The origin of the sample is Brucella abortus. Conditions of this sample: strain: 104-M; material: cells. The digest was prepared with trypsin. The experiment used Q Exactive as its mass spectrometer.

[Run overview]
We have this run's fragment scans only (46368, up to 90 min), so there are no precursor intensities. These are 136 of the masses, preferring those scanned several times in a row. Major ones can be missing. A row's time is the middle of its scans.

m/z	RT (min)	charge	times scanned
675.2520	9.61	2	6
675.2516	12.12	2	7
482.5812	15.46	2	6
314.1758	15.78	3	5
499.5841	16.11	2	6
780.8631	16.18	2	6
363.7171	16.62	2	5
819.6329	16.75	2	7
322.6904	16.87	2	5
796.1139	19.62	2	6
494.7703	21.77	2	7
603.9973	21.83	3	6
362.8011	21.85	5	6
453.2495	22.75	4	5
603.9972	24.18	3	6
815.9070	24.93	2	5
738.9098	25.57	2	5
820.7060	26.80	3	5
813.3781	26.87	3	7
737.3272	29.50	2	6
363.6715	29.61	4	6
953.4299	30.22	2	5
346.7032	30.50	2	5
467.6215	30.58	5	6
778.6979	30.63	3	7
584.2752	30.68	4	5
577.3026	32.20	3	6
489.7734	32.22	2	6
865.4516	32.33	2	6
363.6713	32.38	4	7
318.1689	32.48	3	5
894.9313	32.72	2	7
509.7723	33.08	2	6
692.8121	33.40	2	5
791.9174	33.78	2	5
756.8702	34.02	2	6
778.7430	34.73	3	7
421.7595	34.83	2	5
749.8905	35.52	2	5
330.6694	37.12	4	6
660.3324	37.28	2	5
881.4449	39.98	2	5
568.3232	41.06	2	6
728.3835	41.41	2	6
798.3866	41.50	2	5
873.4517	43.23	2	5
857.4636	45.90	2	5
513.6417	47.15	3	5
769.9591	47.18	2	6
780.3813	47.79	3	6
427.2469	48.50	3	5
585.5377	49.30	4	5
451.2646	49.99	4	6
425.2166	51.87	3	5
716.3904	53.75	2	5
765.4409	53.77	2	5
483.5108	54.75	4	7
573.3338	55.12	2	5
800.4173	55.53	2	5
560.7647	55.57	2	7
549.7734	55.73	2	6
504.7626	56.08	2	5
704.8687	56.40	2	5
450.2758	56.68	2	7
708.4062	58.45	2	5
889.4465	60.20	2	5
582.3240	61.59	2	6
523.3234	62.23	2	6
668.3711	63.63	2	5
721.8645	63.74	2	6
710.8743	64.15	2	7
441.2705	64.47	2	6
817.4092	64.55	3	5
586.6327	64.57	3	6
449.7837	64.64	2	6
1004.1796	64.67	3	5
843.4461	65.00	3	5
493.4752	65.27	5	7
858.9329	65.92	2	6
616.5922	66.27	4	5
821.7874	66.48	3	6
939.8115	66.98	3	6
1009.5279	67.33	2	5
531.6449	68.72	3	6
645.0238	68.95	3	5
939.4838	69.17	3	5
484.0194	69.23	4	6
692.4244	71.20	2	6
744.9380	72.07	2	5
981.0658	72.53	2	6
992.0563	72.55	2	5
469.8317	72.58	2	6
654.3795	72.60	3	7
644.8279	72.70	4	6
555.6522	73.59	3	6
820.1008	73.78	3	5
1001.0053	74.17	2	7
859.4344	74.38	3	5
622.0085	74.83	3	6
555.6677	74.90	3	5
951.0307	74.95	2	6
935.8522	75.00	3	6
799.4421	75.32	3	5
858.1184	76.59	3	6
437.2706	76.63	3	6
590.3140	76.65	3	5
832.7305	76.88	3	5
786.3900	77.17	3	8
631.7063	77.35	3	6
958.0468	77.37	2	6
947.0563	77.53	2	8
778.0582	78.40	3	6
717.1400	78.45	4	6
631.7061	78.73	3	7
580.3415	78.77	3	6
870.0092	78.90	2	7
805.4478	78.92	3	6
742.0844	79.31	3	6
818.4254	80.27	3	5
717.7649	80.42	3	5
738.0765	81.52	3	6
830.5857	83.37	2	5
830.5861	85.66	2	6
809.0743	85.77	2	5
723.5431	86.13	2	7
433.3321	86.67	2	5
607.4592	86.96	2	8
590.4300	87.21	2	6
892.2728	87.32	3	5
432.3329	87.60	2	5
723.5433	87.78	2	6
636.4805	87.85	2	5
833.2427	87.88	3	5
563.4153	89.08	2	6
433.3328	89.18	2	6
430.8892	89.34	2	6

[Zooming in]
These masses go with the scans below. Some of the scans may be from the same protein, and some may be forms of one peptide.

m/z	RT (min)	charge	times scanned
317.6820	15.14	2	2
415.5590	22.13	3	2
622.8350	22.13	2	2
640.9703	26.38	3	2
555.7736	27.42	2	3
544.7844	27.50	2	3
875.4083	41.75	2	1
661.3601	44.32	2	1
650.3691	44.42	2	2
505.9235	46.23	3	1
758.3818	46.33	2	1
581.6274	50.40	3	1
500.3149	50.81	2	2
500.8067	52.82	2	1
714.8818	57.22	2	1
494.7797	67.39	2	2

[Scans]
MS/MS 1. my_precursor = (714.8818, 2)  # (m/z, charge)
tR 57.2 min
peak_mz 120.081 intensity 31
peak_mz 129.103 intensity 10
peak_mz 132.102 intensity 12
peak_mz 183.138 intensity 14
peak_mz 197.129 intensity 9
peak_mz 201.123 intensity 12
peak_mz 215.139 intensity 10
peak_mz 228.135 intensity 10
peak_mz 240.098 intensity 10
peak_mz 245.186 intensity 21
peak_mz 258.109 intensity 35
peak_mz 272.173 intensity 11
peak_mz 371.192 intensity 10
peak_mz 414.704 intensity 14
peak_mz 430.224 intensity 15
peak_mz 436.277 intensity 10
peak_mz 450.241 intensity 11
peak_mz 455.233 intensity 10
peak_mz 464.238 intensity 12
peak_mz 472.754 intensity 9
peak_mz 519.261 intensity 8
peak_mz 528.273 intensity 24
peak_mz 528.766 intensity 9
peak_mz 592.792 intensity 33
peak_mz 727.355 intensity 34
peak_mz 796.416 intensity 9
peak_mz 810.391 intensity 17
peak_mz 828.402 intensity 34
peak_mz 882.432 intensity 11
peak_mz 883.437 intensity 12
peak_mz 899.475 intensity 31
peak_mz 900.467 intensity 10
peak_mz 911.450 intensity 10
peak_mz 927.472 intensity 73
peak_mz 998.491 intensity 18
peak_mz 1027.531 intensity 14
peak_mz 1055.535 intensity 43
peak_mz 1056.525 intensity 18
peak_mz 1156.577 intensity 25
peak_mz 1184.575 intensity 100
Rank 1: LC(cam)RPAETVQELL
Assignment confidence: 0.99
Runners-up: none
Fragment matches:
- y1, 132.102
- internal TV, 201.123
- internal VQ, 228.135
- internal QE-H2O, 240.098
- y2, 245.186
- internal QE, 258.109
- internal QEL, 371.192
- b7++, 414.704
- b3, 430.224
- b8-H2O++, 455.233
- b8++, 464.238
- b9-H2O++, 519.261
- b9++, 528.273
- b10++, 592.792
- b6, 727.355
- b7-H2O, 810.391
- b7, 828.402
- a8, 899.475
- b8, 927.472
- a9, 1027.531
- b9, 1055.535
- a10, 1156.577
- b10, 1184.575

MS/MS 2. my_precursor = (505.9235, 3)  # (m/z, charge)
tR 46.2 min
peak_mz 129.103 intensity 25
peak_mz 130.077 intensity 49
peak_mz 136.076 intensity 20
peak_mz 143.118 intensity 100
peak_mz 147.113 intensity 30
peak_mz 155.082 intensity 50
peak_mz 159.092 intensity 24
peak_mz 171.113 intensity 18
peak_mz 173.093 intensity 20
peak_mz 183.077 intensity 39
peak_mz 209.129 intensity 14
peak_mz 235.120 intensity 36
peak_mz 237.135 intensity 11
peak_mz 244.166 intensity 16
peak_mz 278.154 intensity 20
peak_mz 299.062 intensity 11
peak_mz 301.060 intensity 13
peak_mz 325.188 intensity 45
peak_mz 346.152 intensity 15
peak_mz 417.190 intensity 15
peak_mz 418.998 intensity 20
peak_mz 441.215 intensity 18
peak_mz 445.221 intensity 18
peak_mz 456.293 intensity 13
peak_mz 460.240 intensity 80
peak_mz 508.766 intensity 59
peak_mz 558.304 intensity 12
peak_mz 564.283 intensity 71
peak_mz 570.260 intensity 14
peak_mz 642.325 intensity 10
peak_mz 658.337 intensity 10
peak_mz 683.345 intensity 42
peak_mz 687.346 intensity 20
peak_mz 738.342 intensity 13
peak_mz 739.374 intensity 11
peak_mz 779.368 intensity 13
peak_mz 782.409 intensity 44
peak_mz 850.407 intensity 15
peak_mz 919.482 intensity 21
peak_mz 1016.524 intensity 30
Rank 1: EAGIEPHVIEYMK
Assignment confidence: 0.99
Runners-up: none
Fragment matches:
- y1-H2O, 129.103
- Y immonium, 136.076
- internal GI-CO, 143.118
- y1, 147.113
- internal GI, 171.113
- a2, 173.093
- b2-H2O, 183.077
- internal PH, 235.120
- internal HV, 237.135
- y2, 278.154
- y3, 441.215
- y7++, 460.240
- y8++, 508.766
- y9-H2O++, 564.283
- y4, 570.260
- y11++, 658.337
- y5, 683.345
- internal PHVIEY, 739.374
- y6, 782.409
- y8, 1016.524

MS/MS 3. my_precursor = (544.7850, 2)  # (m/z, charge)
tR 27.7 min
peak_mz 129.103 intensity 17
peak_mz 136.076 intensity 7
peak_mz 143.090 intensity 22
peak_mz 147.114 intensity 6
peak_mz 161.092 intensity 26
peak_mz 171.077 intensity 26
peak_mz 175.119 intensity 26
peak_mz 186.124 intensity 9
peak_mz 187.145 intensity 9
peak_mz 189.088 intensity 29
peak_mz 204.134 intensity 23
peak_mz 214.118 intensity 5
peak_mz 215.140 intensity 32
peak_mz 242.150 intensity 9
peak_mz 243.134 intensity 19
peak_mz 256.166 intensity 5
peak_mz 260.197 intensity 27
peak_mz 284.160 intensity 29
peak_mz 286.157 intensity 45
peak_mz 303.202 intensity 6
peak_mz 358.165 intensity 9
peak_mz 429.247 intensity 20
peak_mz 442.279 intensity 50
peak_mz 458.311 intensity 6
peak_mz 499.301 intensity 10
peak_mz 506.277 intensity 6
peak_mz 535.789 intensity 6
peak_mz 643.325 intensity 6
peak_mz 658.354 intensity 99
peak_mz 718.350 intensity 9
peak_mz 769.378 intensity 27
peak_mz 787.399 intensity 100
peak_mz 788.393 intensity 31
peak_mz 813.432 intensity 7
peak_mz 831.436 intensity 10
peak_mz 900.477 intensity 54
Rank 1: STLEDTPAVR
Assignment confidence: 0.99
Runners-up: none
Fragment matches:
- a2, 161.092
- b2-H2O, 171.077
- y1, 175.119
- internal TL-CO, 187.145
- b2, 189.088
- internal TL, 215.140
- internal LE, 243.134
- b3-H2O, 284.160
- y4, 442.279
- y6, 658.354
- y7, 787.399
- y8, 900.477

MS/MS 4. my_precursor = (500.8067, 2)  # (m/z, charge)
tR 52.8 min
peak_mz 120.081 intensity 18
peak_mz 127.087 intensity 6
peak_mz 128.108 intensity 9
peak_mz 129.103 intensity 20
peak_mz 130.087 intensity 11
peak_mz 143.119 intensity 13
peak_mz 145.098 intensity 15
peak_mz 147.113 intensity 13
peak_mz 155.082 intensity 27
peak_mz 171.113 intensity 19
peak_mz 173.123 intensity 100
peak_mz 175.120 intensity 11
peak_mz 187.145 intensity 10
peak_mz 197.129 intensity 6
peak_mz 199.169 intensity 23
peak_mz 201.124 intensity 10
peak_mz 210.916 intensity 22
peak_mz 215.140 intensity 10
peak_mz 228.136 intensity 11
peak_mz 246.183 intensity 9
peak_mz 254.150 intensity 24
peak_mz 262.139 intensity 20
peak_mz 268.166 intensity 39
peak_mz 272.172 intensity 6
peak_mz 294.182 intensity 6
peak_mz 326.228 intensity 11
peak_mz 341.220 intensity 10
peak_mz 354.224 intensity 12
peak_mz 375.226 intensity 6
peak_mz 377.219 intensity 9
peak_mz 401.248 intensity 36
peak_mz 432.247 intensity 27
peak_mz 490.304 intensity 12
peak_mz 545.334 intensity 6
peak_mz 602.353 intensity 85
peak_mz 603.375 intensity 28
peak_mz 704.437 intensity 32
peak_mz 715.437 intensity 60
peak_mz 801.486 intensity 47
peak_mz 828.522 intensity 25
Rank 1: ATLIGLGLN(deam)K
Assignment confidence: 0.99
Runners-up: none
Fragment matches:
- y1-H2O, 129.103
- y1-NH3, 130.087
- a2, 145.098
- y1, 147.113
- b2-H2O, 155.082
- internal GLG, 228.136
- y2, 262.139
- b3-H2O, 268.166
- internal IGLG, 341.220
- y3, 375.226
- y4, 432.247
- y5, 545.334
- y6, 602.353
- y7, 715.437
- y8, 828.522

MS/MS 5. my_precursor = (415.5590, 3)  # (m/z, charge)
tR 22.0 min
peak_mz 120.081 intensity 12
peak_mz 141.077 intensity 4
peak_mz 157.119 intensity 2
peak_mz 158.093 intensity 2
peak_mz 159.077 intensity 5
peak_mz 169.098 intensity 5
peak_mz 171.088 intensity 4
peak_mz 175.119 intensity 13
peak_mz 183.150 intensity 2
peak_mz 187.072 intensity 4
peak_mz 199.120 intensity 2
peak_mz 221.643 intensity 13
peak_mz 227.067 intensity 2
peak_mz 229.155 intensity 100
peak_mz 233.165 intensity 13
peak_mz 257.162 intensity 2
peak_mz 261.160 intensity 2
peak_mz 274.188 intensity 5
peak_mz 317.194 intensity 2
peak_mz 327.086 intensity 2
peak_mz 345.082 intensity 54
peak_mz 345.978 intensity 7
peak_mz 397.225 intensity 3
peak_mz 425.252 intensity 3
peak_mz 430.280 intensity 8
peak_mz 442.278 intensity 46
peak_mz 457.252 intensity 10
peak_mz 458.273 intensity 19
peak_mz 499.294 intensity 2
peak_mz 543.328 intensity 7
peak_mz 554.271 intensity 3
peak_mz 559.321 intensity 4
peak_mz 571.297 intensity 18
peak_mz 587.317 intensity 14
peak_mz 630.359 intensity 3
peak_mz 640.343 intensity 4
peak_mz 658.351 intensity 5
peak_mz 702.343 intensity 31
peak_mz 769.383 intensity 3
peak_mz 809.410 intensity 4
Relative to scan 3, the neutral mass is about 156.10 Da heavier. Shared peaks include that scan's y1, y4 and y6.
Rank 1: RSTLEDTPAVR
Assignment confidence: 0.99
Runners-up: none
Fragment matches:
- y1-NH3, 158.093
- y1, 175.119
- y4++, 221.643
- y2-NH3, 257.162
- y2, 274.188
- a3, 317.194
- y4-NH3, 425.252
- a4, 430.280
- y4, 442.278
- b4, 458.273
- y5, 543.328
- a5, 559.321
- b5, 587.317
- y6-H2O, 640.343
- y6, 658.351
- b6, 702.343
- y7-H2O, 769.383

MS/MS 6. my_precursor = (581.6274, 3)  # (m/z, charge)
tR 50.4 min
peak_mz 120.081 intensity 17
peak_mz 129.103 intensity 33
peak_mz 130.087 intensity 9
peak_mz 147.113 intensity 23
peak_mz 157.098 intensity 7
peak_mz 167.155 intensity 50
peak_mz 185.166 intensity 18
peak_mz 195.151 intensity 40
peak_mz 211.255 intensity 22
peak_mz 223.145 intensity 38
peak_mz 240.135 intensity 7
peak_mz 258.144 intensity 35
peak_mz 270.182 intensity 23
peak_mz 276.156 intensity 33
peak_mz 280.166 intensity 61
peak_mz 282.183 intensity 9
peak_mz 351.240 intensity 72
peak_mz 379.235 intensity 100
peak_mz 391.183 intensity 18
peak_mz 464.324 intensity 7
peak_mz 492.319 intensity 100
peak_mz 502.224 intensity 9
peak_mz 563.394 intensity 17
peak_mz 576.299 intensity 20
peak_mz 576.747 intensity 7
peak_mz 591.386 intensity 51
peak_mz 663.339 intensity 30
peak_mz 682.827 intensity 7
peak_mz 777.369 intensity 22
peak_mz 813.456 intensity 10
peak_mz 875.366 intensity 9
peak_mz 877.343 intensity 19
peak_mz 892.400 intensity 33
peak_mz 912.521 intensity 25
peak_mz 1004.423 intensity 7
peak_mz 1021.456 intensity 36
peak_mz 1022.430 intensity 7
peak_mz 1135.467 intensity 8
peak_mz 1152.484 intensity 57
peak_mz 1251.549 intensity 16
Rank 1: no reliable match

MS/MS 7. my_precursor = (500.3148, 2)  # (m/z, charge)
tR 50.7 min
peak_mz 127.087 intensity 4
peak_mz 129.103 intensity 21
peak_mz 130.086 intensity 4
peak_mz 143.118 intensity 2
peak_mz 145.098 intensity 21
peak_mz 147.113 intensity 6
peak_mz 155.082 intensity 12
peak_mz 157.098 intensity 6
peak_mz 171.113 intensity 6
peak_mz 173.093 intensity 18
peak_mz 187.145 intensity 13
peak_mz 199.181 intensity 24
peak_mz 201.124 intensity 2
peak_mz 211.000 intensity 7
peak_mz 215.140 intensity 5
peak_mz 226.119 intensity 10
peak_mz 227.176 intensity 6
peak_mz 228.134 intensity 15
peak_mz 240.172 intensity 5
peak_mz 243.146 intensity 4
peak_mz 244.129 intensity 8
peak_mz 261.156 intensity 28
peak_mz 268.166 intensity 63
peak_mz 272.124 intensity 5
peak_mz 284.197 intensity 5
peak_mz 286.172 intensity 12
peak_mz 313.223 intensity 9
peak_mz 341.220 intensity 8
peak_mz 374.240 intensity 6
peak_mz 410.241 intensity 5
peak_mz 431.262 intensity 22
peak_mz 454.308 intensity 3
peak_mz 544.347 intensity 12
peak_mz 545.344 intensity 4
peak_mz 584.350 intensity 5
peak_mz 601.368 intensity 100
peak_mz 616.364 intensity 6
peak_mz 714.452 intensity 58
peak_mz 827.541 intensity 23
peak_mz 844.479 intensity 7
Relative to scan 4, the neutral mass is about 0.98 Da lighter. The peaks in common include scan 4's y1. Shifted by that mass: scan 4's y2 to 261.156, y3 to 374.240, y4 to 431.262, y5 to 544.347, y6 to 601.368.
Rank 1: ATLIGLGLNK
Assignment confidence: 0.99
Runners-up: none
Fragment matches:
- y1-H2O, 129.103
- y1-NH3, 130.086
- internal IG-CO, 143.118
- a2, 145.098
- y1, 147.113
- b2-H2O, 155.082
- internal IG, 171.113
- b2, 173.093
- internal TL-CO, 187.145
- internal LI-CO, 199.181
- internal TL, 215.140
- internal LI, 227.176
- internal LN, 228.134
- y2-H2O, 243.146
- y2-NH3, 244.129
- y2, 261.156
- b3-H2O, 268.166
- internal LIG, 284.197
- internal IGLG, 341.220
- y3, 374.240
- y4, 431.262
- y5, 544.347
- y6, 601.368
- y7, 714.452
- y8, 827.541

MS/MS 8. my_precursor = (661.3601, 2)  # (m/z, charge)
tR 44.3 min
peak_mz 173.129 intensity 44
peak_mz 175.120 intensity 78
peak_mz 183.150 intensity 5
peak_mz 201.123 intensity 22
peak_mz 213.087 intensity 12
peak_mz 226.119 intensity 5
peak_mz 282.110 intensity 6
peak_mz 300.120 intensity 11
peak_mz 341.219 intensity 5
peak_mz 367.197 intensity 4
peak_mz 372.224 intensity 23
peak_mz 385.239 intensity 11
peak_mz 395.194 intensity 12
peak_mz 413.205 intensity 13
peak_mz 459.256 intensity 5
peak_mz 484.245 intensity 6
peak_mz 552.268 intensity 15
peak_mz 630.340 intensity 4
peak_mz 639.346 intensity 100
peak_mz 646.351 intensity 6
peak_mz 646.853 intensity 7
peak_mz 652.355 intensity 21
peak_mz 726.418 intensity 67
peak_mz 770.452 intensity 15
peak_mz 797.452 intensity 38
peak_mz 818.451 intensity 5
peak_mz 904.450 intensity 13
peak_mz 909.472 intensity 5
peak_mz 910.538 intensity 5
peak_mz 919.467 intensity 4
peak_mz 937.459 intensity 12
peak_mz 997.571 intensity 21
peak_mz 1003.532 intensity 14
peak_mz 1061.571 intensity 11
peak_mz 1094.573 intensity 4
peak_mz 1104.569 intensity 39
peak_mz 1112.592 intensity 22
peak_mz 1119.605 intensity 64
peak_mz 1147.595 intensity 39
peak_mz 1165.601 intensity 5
Rank 1: no peptide assigned

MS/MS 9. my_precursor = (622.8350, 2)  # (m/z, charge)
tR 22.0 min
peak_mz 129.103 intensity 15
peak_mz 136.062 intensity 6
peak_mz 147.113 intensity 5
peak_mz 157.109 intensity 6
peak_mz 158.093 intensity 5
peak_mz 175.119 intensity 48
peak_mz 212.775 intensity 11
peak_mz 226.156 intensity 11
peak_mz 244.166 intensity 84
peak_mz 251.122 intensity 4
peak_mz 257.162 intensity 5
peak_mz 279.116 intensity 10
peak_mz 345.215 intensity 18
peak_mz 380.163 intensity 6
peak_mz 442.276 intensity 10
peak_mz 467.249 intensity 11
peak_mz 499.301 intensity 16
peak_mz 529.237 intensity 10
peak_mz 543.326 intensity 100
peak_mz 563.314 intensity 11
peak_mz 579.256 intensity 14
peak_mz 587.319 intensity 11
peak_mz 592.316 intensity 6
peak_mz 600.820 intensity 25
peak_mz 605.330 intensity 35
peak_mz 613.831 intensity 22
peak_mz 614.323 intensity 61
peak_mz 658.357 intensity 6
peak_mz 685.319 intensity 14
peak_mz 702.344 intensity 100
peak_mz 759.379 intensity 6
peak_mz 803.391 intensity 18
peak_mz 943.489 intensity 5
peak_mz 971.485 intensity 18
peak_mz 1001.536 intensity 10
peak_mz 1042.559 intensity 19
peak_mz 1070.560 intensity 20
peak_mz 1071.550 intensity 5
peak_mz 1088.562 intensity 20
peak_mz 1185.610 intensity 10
Same neutral mass as scan 5, at another charge and at about the same time. The peaks in common include that scan's b5, b6, y1, y4, y5 and y6.
Rank 1: RSTLEDTPAVR
Assignment confidence: 0.99
Runners-up: none
Fragment matches:
- y1-H2O, 157.109
- y1-NH3, 158.093
- y1, 175.119
- y2-NH3, 257.162
- y4, 442.276
- y5, 543.326
- b5, 587.319
- prec-H2O++, 613.831
- prec-NH3++, 614.323
- y6, 658.357
- b6-NH3, 685.319
- b6, 702.344
- b7, 803.391
- a9, 943.489
- b9, 971.485
- y9, 1001.536
- a10, 1042.559
- b10, 1070.560
- y10, 1088.562

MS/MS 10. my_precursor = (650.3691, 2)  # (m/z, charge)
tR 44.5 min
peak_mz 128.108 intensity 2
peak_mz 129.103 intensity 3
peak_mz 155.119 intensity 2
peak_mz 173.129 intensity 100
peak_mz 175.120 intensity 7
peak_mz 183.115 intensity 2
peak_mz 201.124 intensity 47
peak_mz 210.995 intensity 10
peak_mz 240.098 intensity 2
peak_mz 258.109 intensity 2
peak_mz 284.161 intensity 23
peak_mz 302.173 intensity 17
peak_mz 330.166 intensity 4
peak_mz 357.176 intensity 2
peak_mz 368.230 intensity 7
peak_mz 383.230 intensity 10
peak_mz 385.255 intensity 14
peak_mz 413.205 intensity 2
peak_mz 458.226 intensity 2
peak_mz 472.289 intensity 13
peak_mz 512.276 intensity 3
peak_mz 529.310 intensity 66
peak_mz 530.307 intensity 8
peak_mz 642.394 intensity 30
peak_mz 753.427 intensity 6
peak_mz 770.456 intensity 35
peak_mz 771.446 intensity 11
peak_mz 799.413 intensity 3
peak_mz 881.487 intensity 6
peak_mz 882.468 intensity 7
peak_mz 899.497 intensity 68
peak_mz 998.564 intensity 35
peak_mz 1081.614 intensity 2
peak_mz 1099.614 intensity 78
Rank 1: TVTVEQIGSPIR
Assignment confidence: 0.99
Runners-up: none
Fragment matches:
- a2, 173.129
- y1, 175.120
- b2-H2O, 183.115
- b2, 201.124
- internal EQ-H2O, 240.098
- internal EQ, 258.109
- b3-H2O, 284.161
- b3, 302.173
- internal TVE, 330.166
- internal VEQ, 357.176
- y3-NH3, 368.230
- b4-H2O, 383.230
- y3, 385.255
- internal TVEQ, 458.226
- y4, 472.289
- b5-H2O, 512.276
- y5, 529.310
- y6, 642.394
- y7, 770.456
- y8-H2O, 881.487
- y8-NH3, 882.468
- y8, 899.497
- y9, 998.564
- y10, 1099.614

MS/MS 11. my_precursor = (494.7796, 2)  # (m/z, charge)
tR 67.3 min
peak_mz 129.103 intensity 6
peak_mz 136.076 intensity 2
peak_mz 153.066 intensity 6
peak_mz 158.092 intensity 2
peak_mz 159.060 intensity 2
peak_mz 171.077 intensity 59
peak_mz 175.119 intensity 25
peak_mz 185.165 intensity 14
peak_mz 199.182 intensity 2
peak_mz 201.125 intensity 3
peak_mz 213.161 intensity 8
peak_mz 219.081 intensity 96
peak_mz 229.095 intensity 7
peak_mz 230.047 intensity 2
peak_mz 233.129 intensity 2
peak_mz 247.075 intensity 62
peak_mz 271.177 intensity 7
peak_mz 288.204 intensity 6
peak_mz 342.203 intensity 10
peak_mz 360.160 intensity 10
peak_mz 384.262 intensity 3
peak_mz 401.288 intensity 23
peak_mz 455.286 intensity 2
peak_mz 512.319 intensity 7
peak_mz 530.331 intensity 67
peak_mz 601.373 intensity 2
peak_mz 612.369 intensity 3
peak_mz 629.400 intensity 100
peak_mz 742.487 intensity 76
Rank 1: DMLVELLR
Assignment confidence: 0.99
Runners-up: none
Fragment matches:
- y1-NH3, 158.092
- y1, 175.119
- internal LV-CO, 185.165
- internal LV, 213.161
- a2, 219.081
- b2, 247.075
- y2-NH3, 271.177
- y2, 288.204
- internal LVE, 342.203
- b3, 360.160
- y3-NH3, 384.262
- y3, 401.288
- internal LVEL, 455.286
- y4-H2O, 512.319
- y4, 530.331
- y5-NH3, 612.369
- y5, 629.400
- y6, 742.487

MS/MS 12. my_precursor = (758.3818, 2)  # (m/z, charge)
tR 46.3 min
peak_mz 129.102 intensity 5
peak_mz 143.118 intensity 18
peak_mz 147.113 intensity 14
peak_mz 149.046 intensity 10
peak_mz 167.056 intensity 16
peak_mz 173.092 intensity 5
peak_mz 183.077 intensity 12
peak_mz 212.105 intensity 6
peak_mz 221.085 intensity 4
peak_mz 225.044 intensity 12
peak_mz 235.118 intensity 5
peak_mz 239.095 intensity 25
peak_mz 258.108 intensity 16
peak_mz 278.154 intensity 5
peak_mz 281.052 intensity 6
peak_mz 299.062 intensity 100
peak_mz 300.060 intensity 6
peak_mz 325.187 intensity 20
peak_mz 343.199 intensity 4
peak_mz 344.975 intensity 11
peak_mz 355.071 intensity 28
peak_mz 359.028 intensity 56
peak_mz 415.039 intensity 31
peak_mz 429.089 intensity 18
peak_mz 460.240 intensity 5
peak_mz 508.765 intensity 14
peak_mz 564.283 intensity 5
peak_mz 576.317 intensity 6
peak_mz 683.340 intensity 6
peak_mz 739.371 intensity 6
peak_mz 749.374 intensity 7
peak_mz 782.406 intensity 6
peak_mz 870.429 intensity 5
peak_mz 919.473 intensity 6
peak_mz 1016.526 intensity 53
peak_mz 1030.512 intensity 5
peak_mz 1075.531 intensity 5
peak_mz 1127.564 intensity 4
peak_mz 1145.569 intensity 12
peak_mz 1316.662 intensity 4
The same neutral mass as scan 2, at another charge and at about the same time. Recurring here: that scan's y1, y2, y5, y6, y7++, y8 and y8++.
Rank 1: EAGIEPHVIEYMK
Assignment confidence: 0.99
Runners-up: none
Fragment matches:
- y1-H2O, 129.102
- y1, 147.113
- a2, 173.092
- b2-H2O, 183.077
- b3, 258.108
- y2, 278.154
- y7++, 460.240
- y8++, 508.765
- y9-H2O++, 564.283
- internal PHVIE, 576.317
- y5, 683.340
- prec-H2O++, 749.374
- y6, 782.406
- y7, 919.473
- y8, 1016.526
- b10, 1075.531
- y9-H2O, 1127.564
- y9, 1145.569

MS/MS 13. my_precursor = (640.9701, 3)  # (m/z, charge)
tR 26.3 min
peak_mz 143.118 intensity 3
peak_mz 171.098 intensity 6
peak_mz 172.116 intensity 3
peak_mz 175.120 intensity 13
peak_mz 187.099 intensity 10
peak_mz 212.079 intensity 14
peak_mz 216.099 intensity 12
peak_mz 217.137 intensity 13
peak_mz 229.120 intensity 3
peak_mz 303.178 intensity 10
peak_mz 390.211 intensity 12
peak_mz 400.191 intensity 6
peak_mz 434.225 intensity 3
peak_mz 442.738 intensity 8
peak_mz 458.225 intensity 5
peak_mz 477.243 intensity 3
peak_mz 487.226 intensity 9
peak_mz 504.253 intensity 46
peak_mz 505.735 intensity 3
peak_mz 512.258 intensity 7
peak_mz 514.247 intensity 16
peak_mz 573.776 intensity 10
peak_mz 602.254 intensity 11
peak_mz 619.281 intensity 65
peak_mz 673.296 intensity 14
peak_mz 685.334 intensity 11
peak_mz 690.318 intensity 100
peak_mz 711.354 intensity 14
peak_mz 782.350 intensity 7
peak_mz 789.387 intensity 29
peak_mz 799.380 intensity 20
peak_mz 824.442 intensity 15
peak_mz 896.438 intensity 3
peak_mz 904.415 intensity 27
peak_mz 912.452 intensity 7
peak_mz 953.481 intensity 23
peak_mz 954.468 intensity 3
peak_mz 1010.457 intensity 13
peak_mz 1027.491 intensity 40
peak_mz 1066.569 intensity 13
Rank 1: not identified
Some peaks fit a peptide that may have been co-isolated: NTLELAQHAER, 2+, precursor 641.33. Ions: y1 175.120, b2 216.099, b4 458.225, y4 512.258, y6 711.354, y7 824.442, y8 953.481, y9 1066.569

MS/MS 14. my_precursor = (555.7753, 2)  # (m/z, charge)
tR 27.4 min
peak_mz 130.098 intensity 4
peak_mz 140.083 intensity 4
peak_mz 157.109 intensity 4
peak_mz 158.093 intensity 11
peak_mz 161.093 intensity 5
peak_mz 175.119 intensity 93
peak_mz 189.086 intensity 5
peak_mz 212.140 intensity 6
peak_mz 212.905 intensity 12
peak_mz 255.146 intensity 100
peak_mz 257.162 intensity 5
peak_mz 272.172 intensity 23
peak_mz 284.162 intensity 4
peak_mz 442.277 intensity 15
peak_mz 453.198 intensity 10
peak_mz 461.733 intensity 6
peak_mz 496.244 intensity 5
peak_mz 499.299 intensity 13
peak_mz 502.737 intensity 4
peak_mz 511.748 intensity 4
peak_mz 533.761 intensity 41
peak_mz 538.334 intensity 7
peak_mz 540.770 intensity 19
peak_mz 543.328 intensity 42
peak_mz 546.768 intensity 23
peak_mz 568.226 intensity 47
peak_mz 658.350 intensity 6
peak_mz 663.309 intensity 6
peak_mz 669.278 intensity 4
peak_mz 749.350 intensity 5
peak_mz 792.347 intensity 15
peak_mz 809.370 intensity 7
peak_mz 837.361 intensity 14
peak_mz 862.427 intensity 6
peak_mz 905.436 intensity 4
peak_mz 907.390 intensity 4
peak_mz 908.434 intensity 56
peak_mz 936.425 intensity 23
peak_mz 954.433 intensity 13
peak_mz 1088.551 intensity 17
Against scan 3, this peptide measures about 21.98 Da heavier. The peaks in common include that scan's b2, y1, y4 and y6. Moved by the same mass: that scan's y7 to 809.370.
Rank 1: STLEDTPAVR with a sodium ion in place of a proton (+21.982 Da); the site is not settled
Assignment confidence: 0.90
Runners-up: none
Fragment matches:
- y1-H2O, 157.109
- y1-NH3, 158.093
- a2, 161.093
- y1, 175.119
- b2, 189.086
- y2-NH3, 257.162
- b3-H2O, 284.162
- y4, 442.277
- b4, 453.198
- y8++, 461.733
- y5, 543.328
- prec-H2O++, 546.768
- b5, 568.226
- y6, 658.350
- b6, 669.278
- y7-NH3, 792.347
- y7, 809.370
- b8, 837.361
- y8-NH3, 905.436
- a9, 908.434
- b9, 936.425

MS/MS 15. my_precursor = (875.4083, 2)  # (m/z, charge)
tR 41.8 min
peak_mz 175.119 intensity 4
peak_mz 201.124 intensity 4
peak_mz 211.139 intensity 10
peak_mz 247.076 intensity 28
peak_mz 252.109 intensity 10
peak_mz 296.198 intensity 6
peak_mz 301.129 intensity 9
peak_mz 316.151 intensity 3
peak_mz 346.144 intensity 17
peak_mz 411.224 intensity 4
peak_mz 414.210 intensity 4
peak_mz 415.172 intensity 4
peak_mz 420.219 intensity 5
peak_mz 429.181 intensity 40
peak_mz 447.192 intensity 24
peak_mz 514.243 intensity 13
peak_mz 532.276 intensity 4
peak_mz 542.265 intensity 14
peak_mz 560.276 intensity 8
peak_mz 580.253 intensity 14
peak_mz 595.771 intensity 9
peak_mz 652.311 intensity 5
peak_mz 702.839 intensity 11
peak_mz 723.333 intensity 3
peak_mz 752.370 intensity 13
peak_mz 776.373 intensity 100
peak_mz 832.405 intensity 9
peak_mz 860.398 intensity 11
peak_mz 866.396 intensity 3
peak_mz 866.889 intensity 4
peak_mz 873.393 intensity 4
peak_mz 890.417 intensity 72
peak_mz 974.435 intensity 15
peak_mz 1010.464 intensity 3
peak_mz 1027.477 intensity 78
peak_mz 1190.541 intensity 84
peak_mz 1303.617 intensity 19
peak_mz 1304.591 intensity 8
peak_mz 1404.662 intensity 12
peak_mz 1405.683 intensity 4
Rank 1: MDVTIYHNPVC(cam)GTSR
Assignment confidence: 0.99
Runners-up: none
Fragment matches:
- y1, 175.119
- internal VT, 201.124
- b2, 247.076
- internal HN, 252.109
- internal YH, 301.129
- internal DVT, 316.151
- b3, 346.144
- internal YHN, 415.172
- y4, 420.219
- b4-H2O, 429.181
- b4, 447.192
- y9++, 514.243
- b5-H2O, 542.265
- b5, 560.276
- y5, 580.253
- y10++, 595.771
- y11++, 652.311
- y12++, 702.839
- b6, 723.333
- y13++, 752.370
- y7, 776.373
- a7, 832.405
- b7, 860.398
- prec-H2O++, 866.396
- prec-NH3++, 866.889
- y8-NH3, 873.393
- y8, 890.417
- b8, 974.435
- y9, 1027.477
- y10, 1190.541
- y11, 1303.617
- y12, 1404.662

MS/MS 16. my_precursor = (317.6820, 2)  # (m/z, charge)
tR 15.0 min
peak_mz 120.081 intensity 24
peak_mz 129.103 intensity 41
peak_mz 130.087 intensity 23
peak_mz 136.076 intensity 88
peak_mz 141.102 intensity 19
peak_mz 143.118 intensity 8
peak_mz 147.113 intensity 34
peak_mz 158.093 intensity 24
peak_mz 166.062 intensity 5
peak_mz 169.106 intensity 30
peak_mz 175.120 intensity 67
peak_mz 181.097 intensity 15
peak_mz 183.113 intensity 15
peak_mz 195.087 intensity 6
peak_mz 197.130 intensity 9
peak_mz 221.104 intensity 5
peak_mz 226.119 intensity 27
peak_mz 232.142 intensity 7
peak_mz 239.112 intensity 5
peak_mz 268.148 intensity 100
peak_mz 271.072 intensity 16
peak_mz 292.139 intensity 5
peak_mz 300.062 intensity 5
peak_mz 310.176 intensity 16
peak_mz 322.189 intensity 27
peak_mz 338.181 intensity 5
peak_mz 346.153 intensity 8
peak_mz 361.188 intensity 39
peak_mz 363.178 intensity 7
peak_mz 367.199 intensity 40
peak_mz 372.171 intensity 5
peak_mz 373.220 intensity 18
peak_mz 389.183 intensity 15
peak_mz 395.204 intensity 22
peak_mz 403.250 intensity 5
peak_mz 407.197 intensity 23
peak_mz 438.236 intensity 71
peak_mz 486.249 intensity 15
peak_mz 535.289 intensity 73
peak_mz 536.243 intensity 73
Rank 1: no peptide assigned

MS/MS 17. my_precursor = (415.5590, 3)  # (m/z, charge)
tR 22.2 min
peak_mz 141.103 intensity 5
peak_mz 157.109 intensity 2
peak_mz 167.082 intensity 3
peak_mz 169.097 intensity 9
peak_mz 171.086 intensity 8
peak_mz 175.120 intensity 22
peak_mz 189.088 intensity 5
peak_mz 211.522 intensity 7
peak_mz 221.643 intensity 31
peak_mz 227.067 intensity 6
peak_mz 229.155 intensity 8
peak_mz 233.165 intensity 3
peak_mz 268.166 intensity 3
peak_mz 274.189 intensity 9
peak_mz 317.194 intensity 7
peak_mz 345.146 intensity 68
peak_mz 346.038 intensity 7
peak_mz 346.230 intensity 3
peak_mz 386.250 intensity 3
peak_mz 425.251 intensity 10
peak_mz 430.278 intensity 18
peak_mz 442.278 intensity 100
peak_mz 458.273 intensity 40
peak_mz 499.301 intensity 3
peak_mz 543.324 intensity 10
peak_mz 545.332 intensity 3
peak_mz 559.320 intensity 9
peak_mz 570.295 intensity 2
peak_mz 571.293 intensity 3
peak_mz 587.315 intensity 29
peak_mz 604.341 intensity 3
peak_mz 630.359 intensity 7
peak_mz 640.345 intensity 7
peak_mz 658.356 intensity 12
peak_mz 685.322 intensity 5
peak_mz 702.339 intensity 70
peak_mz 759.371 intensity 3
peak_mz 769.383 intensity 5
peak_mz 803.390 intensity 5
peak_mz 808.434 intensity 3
Same precursor as scan 5 and at about the same time. The peaks in common include that scan's b5, b6, y1, y2, y4, y4++, y5 and y6.
Rank 1: RSTLEDTPAVR
Assignment confidence: 0.99
Runners-up: none
Fragment matches:
- internal PA-CO, 141.103
- y1-H2O, 157.109
- internal PA, 169.097
- y1, 175.120
- internal ST, 189.088
- y4++, 221.643
- internal PAV, 268.166
- y2, 274.189
- a3, 317.194
- y4-NH3, 425.251
- a4, 430.278
- y4, 442.278
- b4, 458.273
- y5, 543.324
- a5, 559.320
- b5-NH3, 570.295
- b5, 587.315
- y6-H2O, 640.345
- y6, 658.356
- b6-NH3, 685.322
- b6, 702.339
- y7-H2O, 769.383
- b7, 803.390

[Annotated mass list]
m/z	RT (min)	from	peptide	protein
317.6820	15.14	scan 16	not assigned	-
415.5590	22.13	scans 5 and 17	RSTLEDTPAVR	rpmD
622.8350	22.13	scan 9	RSTLEDTPAVR	rpmD
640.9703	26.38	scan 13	not assigned	-
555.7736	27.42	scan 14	STLEDTPAVR and a sodium ion in place of a proton (+21.982 Da), position not fixed by the fragments	rpmD
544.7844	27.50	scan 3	STLEDTPAVR	rpmD
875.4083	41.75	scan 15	MDVTIYHNPVC(cam)GTSR	Arsenate reductase (Q57DD9)
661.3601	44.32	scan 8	not assigned	-
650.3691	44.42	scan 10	TVTVEQIGSPIR	rpmD
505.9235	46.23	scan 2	EAGIEPHVIEYMK	Arsenate reductase (Q57DD9)
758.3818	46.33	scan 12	EAGIEPHVIEYMK	Arsenate reductase (Q57DD9)
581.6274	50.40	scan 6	not assigned	-
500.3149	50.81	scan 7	ATLIGLGLNK	rpmD
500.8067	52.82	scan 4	ATLIGLGLN(deam)K	rpmD
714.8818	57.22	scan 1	LC(cam)RPAETVQELL	Arsenate reductase (Q57DD9)
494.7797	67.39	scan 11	DMLVELLR	Arsenate reductase (Q57DD9)

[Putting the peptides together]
- Scans 1, 2, 11, 12 and 15: 4 peptides of Arsenate reductase (BruAb1_0995, Q57DD9). These scans cover residues 1-15, 23-35, 41-48 and 104-115 of its 115 residues.
- Scans 3, 4, 5, 7, 9, 10, 14 and 17: 4 peptides of Large ribosomal subunit protein uL30 (rpmD, Q57CS6). These scans cover residues 8-19, 26-35 and 39-49 of its 65 residues.